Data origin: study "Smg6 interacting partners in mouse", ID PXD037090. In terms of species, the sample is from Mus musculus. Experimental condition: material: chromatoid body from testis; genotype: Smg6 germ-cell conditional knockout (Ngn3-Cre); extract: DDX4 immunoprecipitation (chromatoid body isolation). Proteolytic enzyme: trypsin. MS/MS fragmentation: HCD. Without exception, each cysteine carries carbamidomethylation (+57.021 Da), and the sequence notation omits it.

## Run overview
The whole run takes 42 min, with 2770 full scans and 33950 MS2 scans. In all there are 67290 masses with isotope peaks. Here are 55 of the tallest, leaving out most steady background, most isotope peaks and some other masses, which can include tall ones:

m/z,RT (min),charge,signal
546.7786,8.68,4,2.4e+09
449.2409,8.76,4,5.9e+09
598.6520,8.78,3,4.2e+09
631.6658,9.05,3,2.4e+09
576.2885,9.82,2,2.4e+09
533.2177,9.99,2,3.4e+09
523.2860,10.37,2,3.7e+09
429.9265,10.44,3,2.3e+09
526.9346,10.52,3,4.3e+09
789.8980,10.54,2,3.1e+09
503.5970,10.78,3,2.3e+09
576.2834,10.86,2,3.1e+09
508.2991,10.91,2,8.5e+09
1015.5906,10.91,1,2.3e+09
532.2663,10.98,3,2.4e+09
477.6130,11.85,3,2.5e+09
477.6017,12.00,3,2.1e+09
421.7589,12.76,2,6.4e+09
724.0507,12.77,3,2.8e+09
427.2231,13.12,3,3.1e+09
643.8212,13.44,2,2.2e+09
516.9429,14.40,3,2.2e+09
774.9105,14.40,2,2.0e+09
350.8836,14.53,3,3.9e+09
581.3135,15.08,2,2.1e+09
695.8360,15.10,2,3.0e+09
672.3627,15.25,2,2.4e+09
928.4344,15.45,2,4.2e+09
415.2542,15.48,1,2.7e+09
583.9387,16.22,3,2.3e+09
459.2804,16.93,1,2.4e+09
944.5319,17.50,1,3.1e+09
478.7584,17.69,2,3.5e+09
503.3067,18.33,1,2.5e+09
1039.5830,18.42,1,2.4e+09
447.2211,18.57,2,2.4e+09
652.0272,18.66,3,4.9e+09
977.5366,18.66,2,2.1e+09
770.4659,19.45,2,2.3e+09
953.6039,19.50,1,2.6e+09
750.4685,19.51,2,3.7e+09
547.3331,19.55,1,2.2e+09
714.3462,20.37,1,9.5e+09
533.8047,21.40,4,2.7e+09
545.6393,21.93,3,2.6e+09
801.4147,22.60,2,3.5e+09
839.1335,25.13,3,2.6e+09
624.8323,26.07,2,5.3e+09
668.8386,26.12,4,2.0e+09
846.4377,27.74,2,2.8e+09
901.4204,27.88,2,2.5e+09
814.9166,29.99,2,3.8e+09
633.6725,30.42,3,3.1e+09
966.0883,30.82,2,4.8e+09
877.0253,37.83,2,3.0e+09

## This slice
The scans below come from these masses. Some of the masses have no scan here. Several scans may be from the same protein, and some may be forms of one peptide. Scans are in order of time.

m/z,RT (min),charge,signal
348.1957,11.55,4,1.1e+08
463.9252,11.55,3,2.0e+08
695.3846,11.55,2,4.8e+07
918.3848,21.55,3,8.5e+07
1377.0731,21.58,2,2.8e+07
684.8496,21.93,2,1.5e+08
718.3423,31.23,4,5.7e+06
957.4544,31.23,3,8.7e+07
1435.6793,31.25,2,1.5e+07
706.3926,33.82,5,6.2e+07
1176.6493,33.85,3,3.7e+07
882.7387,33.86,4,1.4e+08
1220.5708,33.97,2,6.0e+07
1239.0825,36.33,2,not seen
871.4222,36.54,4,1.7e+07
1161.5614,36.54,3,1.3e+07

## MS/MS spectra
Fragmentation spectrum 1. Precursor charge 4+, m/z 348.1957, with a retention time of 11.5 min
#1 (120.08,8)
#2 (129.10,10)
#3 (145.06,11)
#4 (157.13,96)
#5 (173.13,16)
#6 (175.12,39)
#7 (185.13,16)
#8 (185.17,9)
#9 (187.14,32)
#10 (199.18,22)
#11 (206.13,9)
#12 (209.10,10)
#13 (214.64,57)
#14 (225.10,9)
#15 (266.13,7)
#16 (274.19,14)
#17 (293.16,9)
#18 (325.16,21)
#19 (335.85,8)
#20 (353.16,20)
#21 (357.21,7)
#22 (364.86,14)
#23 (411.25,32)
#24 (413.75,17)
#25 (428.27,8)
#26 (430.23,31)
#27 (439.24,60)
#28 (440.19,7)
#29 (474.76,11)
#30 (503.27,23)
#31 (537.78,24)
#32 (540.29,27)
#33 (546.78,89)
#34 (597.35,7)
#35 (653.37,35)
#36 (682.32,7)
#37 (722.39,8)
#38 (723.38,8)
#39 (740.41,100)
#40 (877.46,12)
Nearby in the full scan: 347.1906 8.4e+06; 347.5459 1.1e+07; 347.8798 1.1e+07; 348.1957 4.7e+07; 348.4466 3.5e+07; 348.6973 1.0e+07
Best hit: ALISGAHSLEHVR, probability 99%
Source protein: Tudor domain-containing protein 6 (Tdrd6, P61407)
What each peak is: 740.41 y_6, 157.13 a_2, 546.78 y_10(2+), 439.24 y_7(2+), 175.12 y_1, 653.37 y_5, 411.25 y_3, 430.23 y_7-H2O(2+), 540.29 y_4, 537.78 y_10-H2O(2+), 503.27 y_9(2+), 353.16 internal SGAH, 185.13 b_2, 364.86 y_10(3+), 274.19 y_2, 877.46 y_7, 474.76 y_8(2+), 145.06 internal SG, 209.10 internal AH, 206.13 y_3(2+), 225.10 internal HS, 293.16 y_7(3+), 335.85 y_9(3+), 722.39 y_6-H2O, 723.38 y_6-NH3, 266.13 internal GAH

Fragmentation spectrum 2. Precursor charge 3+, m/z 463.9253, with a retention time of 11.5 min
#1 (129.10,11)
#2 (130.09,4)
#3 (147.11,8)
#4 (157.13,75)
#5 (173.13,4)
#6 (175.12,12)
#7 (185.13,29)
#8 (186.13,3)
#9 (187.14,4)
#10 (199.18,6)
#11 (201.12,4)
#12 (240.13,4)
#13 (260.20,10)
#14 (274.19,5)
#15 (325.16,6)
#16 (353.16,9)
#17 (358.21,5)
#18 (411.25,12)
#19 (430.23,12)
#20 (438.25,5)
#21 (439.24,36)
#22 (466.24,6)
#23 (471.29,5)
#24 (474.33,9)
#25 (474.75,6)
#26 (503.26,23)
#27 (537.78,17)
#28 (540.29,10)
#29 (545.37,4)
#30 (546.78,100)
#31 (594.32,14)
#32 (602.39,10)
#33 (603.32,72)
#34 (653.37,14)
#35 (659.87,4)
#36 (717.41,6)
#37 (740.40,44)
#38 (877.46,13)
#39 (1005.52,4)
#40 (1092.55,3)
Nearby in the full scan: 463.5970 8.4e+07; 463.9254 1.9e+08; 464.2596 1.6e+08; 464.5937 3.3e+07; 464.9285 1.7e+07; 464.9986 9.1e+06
The same neutral mass as scan 1, in a different charge state and at about the same time. Shared peaks include scan 1's y_4, y_5, y_6, y_7, y_7(2+), y_8(2+), y_9(2+) and y_10(2+).
Best hit: ALISGAHSLEHVR, probability 99%
Source protein: Tudor domain-containing protein 6 (Tdrd6, P61407)
What each peak is: 546.78 y_10(2+), 157.13 a_2, 603.32 y_11(2+), 740.40 y_6, 439.24 y_7(2+), 185.13 b_2, 503.26 y_9(2+), 537.78 y_10-H2O(2+), 653.37 y_5, 594.32 y_11-H2O(2+), 877.46 y_7, 175.12 y_1, 411.25 y_3, 430.23 y_7-H2O(2+), 540.29 y_4, 353.16 internal SGAH, 466.24 y_8-NH3(2+), 474.75 y_8(2+), 274.19 y_2, 1005.52 y_9, 659.87 y_12(2+), 201.12 internal IS, 173.13 internal IS-CO, 1092.55 y_10
Likely interfering peptide: GKATISNDGATILK, 3+, precursor 463.60. Ions: 147.11 y_1, 186.13 b_2, 260.20 y_2, 358.21 b_4, 471.29 b_5, 474.33 y_4, 545.37 y_5, 602.39 y_6, 717.41 y_7

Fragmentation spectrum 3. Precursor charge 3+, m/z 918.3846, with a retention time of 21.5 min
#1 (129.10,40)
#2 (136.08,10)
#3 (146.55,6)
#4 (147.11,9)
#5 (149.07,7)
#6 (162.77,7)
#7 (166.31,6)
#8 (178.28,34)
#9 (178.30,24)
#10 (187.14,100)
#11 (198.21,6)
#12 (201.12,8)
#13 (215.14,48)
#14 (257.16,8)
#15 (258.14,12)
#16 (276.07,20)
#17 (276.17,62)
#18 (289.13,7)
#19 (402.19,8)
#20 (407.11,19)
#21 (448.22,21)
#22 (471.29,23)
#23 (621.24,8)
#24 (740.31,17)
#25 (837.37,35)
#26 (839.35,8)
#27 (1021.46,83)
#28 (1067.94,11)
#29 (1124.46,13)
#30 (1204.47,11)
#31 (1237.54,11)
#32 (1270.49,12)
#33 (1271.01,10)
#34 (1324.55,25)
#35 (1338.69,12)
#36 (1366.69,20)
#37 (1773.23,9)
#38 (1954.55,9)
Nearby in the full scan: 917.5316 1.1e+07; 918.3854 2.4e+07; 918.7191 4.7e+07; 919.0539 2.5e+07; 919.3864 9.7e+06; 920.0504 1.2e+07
Best hit: TLMCDIEDYCKSSEPSPYEGDTR, probability 99%
Source protein: Tudor domain-containing protein 6 (Tdrd6, P61407)
What each peak is: 187.14 a_2, 1021.46 y_9, 276.17 y_2, 215.14 b_2, 837.37 y_7, 1324.55 y_12, 448.22 y_4, 276.07 internal CD, 407.11 internal MCD, 740.31 y_6, 1124.46 y_19(2+), 1237.54 y_11, 1204.47 y_20(2+), 136.08 Imm-Y, 621.24 b_5, 289.13 y_5(2+)

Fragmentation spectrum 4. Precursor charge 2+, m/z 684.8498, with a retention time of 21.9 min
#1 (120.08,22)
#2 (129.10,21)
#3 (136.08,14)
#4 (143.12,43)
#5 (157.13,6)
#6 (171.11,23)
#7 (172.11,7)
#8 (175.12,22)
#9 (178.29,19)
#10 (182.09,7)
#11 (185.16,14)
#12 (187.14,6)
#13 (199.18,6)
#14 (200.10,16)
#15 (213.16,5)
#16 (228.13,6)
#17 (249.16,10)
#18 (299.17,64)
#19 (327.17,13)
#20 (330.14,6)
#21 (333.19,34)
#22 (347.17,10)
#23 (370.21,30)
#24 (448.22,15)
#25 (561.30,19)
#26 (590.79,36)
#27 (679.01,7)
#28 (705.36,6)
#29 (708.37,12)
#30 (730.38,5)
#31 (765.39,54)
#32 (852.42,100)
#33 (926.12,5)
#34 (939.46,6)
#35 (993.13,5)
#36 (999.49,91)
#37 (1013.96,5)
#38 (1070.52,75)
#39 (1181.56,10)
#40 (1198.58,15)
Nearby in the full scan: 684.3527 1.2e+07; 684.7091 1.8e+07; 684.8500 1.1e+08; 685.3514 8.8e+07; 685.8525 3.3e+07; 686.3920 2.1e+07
Best hit: AVQAFSGFIDSAR, probability 99%
Source protein: Tudor domain-containing protein 6 (Tdrd6, P61407)
What each peak is: 852.42 y_8, 999.49 y_9, 1070.52 y_10, 299.17 b_3, 765.39 y_7, 143.12 a_2, 590.79 y_11-H2O(2+), 333.19 y_3, 370.21 b_4, 171.11 b_2, 175.12 y_1, 120.08 Imm-F, 561.30 y_5, 200.10 internal QA, 448.22 y_4, 1198.58 y_11, 708.37 y_6, 347.17 internal QAF, 1181.56 y_11-NH3, 172.11 internal QA-CO, 228.13 internal VQ

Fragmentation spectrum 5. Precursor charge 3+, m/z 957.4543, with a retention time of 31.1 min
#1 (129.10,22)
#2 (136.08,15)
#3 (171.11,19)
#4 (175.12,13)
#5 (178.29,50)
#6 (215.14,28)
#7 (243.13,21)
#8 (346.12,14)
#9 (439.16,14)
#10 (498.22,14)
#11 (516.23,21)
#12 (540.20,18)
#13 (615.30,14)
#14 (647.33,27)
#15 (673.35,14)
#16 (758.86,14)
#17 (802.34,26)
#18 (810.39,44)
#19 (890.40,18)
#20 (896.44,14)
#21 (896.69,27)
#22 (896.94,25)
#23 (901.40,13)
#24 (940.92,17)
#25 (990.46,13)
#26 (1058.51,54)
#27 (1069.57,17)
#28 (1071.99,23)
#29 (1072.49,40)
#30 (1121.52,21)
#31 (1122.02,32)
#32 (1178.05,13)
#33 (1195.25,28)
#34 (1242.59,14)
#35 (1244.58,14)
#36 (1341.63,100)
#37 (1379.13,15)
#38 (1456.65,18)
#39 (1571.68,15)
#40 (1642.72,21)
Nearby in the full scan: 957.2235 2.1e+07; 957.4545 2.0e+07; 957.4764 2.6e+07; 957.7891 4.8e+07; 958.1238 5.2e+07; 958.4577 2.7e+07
Best hit: IGSEELVYVTHADDPWTFYCQLAR, probability 99%
Source protein: Tudor domain-containing protein 6 (Tdrd6, P61407)
What each peak is: 1341.63 y_10, 1058.51 y_8, 810.39 y_6, 1072.49 y_17(2+) M+1, 1122.02 y_18(2+) M+1, 215.14 internal EL-CO, 647.33 y_5, 1071.99 y_17(2+), 1121.52 y_18(2+), 516.23 b_5, 1642.72 y_13, 243.13 internal EL, 171.11 b_2, 1456.65 y_11, 890.40 y_14(2+), 940.92 y_15(2+), 1379.13 y_23(2+), 136.08 Imm-Y, 1571.68 y_12, 1242.59 y_20(2+), 346.12 internal SEE, 439.16 internal HADD, 1244.58 y_9, 498.22 b_5-H2O, 1178.05 y_19(2+), 990.46 y_16(2+), 175.12 y_1

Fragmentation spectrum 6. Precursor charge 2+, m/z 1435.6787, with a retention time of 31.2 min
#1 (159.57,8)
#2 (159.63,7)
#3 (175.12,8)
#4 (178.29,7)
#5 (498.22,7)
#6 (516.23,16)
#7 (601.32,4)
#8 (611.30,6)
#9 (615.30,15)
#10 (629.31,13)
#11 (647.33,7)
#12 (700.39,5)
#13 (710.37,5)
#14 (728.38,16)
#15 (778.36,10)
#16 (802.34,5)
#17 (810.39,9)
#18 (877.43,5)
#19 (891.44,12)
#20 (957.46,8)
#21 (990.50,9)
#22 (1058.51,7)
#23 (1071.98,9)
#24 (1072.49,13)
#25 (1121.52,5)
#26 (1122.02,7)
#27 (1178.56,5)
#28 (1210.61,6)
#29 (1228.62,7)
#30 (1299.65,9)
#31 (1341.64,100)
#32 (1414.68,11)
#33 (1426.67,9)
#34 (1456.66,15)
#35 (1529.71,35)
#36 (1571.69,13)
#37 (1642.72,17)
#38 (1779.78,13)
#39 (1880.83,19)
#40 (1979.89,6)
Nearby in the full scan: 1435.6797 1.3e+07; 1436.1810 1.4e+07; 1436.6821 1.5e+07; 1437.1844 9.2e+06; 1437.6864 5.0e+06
The same neutral mass as scan 5, in a different charge state and at about the same time. Recurring here: that scan's y_6, y_8, y_10, y_11, y_12, y_13, y_17(2+) and y_18(2+).
Best hit: IGSEELVYVTHADDPWTFYCQLAR, probability 99%
Source protein: Tudor domain-containing protein 6 (Tdrd6, P61407)
What each peak is: 1341.64 y_10, 1529.71 b_14, 1880.83 y_15, 1642.72 y_13, 728.38 b_7, 516.23 b_5, 1456.66 y_11, 1072.49 y_17(2+) M+1, 1571.69 y_12, 1779.78 y_14, 629.31 b_6, 891.44 b_8, 1414.68 b_13, 1299.65 b_12, 1426.67 p-H2O(2+), 1071.98 y_17(2+), 810.39 y_6, 990.50 b_9, 175.12 y_1, 957.46 y_7, 498.22 b_5-H2O, 1122.02 y_18(2+) M+1, 647.33 y_5, 1228.62 b_11, 1058.51 y_8, 1979.89 y_16, 611.30 b_6-H2O, 1210.61 b_11-H2O, 710.37 b_7-H2O, 700.39 a_7, 1121.52 y_18(2+), 601.32 a_6

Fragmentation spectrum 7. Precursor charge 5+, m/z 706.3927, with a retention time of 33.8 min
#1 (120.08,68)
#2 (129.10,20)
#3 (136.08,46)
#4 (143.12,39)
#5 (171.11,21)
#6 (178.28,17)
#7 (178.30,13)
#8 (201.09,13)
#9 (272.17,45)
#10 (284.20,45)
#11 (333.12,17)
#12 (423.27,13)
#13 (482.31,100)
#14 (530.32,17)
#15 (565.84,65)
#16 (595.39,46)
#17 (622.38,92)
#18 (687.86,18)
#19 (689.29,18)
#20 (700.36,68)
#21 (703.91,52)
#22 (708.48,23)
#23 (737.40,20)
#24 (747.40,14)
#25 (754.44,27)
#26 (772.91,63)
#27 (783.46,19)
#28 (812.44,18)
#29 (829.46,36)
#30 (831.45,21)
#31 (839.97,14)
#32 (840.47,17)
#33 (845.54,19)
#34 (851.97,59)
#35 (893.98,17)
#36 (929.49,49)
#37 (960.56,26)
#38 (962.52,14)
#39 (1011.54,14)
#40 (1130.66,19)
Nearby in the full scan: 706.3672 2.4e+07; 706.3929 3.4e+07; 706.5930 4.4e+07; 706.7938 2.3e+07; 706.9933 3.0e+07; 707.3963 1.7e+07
Best hit: GIIIEKEPSKVFFVDFGNTYIAVDHLLPIPR, probability 99%
Source protein: Tudor domain-containing protein 6 (Tdrd6, P61407)
What each peak is: 482.31 y_4, 622.38 y_11(2+), 120.08 Imm-F, 565.84 y_10(2+), 851.97 b_15(2+), 703.91 y_12(2+), 595.39 y_5, 136.08 Imm-Y, 272.17 y_2, 284.20 b_3, 143.12 a_2, 754.44 y_13(2+), 960.56 y_8, 708.48 y_6, 831.45 y_15-NH3(2+), 171.11 b_2, 845.54 y_7, 783.46 b_7, 1130.66 y_10, 530.32 y_9(2+), 840.47 y_15(2+) M+1, 1011.54 y_18-H2O(2+), 839.97 y_15(2+), 423.27 y_7(2+)

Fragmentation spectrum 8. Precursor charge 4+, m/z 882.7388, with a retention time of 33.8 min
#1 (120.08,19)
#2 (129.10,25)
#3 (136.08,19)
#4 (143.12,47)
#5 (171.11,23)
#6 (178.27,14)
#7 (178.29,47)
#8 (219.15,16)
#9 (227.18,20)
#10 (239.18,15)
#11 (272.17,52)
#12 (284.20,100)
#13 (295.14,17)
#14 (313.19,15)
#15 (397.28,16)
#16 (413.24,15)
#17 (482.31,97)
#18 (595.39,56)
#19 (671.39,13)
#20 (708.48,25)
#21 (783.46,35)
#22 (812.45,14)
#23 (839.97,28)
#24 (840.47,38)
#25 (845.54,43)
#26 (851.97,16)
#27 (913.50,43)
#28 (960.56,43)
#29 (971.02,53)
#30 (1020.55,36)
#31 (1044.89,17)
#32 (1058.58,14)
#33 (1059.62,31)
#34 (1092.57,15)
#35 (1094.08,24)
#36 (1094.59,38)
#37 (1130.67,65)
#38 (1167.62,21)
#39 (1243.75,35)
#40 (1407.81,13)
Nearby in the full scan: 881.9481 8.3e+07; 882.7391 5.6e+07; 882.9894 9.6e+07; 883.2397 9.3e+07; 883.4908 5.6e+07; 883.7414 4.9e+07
The same neutral mass as scan 7, at another charge and at about the same time. Shared peaks include scan 7's y_2, y_4, y_5, y_6, y_7, y_8, y_10 and y_15(2+).
Best hit: GIIIEKEPSKVFFVDFGNTYIAVDHLLPIPR, probability 99%
Source protein: Tudor domain-containing protein 6 (Tdrd6, P61407)
What each peak is: 284.20 b_3, 482.31 y_4, 1130.67 y_10, 595.39 y_5, 971.02 y_17(2+), 272.17 y_2, 143.12 a_2, 845.54 y_7, 913.50 y_16(2+), 960.56 y_8, 1094.59 y_19(2+) M+1, 840.47 y_15(2+) M+1, 1020.55 y_18(2+), 1243.75 y_11, 783.46 b_7, 1059.62 y_9, 839.97 y_15(2+), 708.48 y_6, 1094.08 y_19(2+), 171.11 b_2, 1167.62 y_20(2+), 227.18 internal II, 136.08 Imm-Y, 120.08 Imm-F, 295.14 internal FF, 397.28 b_4, 851.97 b_15(2+), 313.19 internal PSK, 671.39 b_12(2+)

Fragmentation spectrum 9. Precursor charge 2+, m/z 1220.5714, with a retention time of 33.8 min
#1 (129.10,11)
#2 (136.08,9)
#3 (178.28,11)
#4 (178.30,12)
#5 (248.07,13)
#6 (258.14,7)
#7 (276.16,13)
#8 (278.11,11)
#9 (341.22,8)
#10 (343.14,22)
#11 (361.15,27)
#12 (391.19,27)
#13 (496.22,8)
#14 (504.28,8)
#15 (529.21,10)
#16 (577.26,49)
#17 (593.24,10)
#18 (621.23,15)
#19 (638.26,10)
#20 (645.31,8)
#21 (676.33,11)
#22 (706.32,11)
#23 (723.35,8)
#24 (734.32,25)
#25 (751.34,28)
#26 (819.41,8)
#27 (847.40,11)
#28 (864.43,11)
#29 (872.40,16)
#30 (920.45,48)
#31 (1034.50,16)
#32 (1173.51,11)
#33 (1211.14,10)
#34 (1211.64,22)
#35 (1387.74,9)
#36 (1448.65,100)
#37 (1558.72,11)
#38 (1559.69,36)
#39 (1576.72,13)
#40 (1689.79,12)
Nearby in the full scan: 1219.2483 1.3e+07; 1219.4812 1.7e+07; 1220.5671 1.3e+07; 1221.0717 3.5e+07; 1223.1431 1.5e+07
Best hit: CSLYNLIQPMGENPFVWDEK, probability 99%
Source protein: Tudor domain-containing protein 6 (Tdrd6, P61407)
What each peak is: 1448.65 y_12, 577.26 y_4, 920.45 y_7, 1559.69 y_13-NH3, 751.34 b_6, 361.15 b_3, 734.32 b_6-NH3, 343.14 b_3-H2O, 1034.50 y_8, 621.23 b_5-NH3, 276.16 y_2, 1576.72 y_13, 248.07 b_2, 1689.79 y_14, 129.10 y_1-H2O, 676.33 y_5, 864.43 b_7, 847.40 b_7-NH3, 278.11 internal YN, 529.21 internal PMGEN, 638.26 b_5, 136.08 Imm-Y, 504.28 internal LYNL, 723.35 a_6, 341.22 internal NLI, 645.31 internal PFVWD, 258.14 y_2-H2O

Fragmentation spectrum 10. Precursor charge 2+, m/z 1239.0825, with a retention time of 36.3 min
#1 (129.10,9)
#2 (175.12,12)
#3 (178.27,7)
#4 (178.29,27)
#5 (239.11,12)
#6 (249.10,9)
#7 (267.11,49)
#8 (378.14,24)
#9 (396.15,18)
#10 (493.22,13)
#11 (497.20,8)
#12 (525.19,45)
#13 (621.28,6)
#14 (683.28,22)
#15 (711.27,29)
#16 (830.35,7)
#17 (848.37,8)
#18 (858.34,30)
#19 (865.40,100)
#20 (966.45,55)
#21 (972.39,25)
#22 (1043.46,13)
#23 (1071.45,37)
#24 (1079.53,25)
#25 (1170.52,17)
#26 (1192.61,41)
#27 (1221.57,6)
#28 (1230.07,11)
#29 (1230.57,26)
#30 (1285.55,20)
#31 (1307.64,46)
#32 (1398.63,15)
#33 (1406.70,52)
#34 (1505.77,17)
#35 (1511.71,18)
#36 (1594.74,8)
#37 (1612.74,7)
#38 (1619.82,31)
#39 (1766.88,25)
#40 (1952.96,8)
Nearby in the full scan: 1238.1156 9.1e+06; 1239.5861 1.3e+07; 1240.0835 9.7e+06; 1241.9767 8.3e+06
Best hit: HEEEWFNVVDLLTPFQSACR, probability 99%
Source protein: Tudor domain-containing protein 6 (Tdrd6, P61407)
What each peak is: 865.40 y_7, 966.45 y_8, 1406.70 y_12, 267.11 b_2, 1307.64 y_11, 525.19 b_4, 1192.61 y_10, 1071.45 b_8, 1619.82 y_14, 858.34 b_6, 711.27 b_5, 1230.57 p-NH3(2+), 972.39 b_7, 1079.53 y_9, 1766.88 y_15, 378.14 b_3-H2O, 683.28 a_5, 1285.55 b_10, 396.15 b_3, 1511.71 b_12, 1170.52 b_9, 1505.77 y_13, 1398.63 b_11, 1043.46 a_8, 493.22 y_4, 239.11 a_2, 175.12 y_1, 1230.07 p-H2O(2+), 249.10 b_2-H2O, 1952.96 y_16, 848.37 y_7-NH3, 1594.74 b_13-H2O, 497.20 a_4, 830.35 a_6, 621.28 y_5

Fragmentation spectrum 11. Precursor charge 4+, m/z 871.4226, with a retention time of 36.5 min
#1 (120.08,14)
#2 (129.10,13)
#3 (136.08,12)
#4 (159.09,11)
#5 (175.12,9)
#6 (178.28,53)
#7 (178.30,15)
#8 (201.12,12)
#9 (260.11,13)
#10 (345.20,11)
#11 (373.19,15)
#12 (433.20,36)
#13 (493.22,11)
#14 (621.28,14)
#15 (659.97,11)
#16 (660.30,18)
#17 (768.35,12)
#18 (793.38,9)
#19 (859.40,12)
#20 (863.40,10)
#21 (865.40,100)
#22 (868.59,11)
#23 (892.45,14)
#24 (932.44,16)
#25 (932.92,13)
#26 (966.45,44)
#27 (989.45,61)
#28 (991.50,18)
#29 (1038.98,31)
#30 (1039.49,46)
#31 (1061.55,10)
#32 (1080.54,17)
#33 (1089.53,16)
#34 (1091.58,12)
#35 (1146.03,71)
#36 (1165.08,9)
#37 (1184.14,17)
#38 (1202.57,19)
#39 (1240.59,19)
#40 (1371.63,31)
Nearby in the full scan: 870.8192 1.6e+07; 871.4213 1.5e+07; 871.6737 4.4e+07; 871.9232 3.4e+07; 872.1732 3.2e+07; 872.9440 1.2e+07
Against scan 10, the neutral mass is about 1005.51 Da heavier. Recurring here: scan 10's y_1, y_4, y_5, y_7 and y_8.
Best hit: CTVFALASRHEEEWFNVVDLLTPFQSACR, probability 90%
Source protein: Tudor domain-containing protein 6 (Tdrd6, P61407)
What each peak is: 865.40 y_7, 1146.03 b_19(2+), 989.45 b_16(2+), 1039.49 b_17(2+) M+1, 966.45 y_8, 433.20 y_7(2+), 1038.98 b_17(2+), 1202.57 b_20(2+), 660.30 b_16(3+) M+1, 373.19 internal PFQ, 120.08 Imm-F, 621.28 y_5, 201.12 internal TV, 768.35 y_6, 159.09 Imm-W, 659.97 b_16(3+), 493.22 y_4, 175.12 y_1

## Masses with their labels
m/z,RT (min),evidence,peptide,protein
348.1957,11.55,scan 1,ALISGAHSLEHVR,Tdrd6
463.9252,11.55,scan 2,ALISGAHSLEHVR,Tdrd6
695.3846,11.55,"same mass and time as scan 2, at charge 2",ALISGAHSLEHVR,Tdrd6
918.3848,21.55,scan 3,TLMCDIEDYCKSSEPSPYEGDTR,Tdrd6
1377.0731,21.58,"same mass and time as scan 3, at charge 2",TLMCDIEDYCKSSEPSPYEGDTR,Tdrd6
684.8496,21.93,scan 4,AVQAFSGFIDSAR,Tdrd6
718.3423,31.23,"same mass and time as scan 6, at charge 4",IGSEELVYVTHADDPWTFYCQLAR,Tdrd6
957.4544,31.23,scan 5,IGSEELVYVTHADDPWTFYCQLAR,Tdrd6
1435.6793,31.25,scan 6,IGSEELVYVTHADDPWTFYCQLAR,Tdrd6
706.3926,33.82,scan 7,GIIIEKEPSKVFFVDFGNTYIAVDHLLPIPR,Tdrd6
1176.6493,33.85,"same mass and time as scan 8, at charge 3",GIIIEKEPSKVFFVDFGNTYIAVDHLLPIPR,Tdrd6
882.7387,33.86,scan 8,GIIIEKEPSKVFFVDFGNTYIAVDHLLPIPR,Tdrd6
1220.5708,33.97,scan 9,CSLYNLIQPMGENPFVWDEK,Tdrd6
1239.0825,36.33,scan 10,HEEEWFNVVDLLTPFQSACR,Tdrd6
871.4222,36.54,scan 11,CTVFALASRHEEEWFNVVDLLTPFQSACR,Tdrd6
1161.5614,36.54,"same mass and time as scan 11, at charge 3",CTVFALASRHEEEWFNVVDLLTPFQSACR,Tdrd6

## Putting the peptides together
- Scans 1, 2, 3, 4, 5, 6, 7, 8, 9, 10 and 11: 8 peptides of Tudor domain-containing protein 6 (Tdrd6, P61407). These scans cover residues 803-825, 840-852, 886-918, 926-954, 989-1012 and 1057-1087 of its 2134 residues.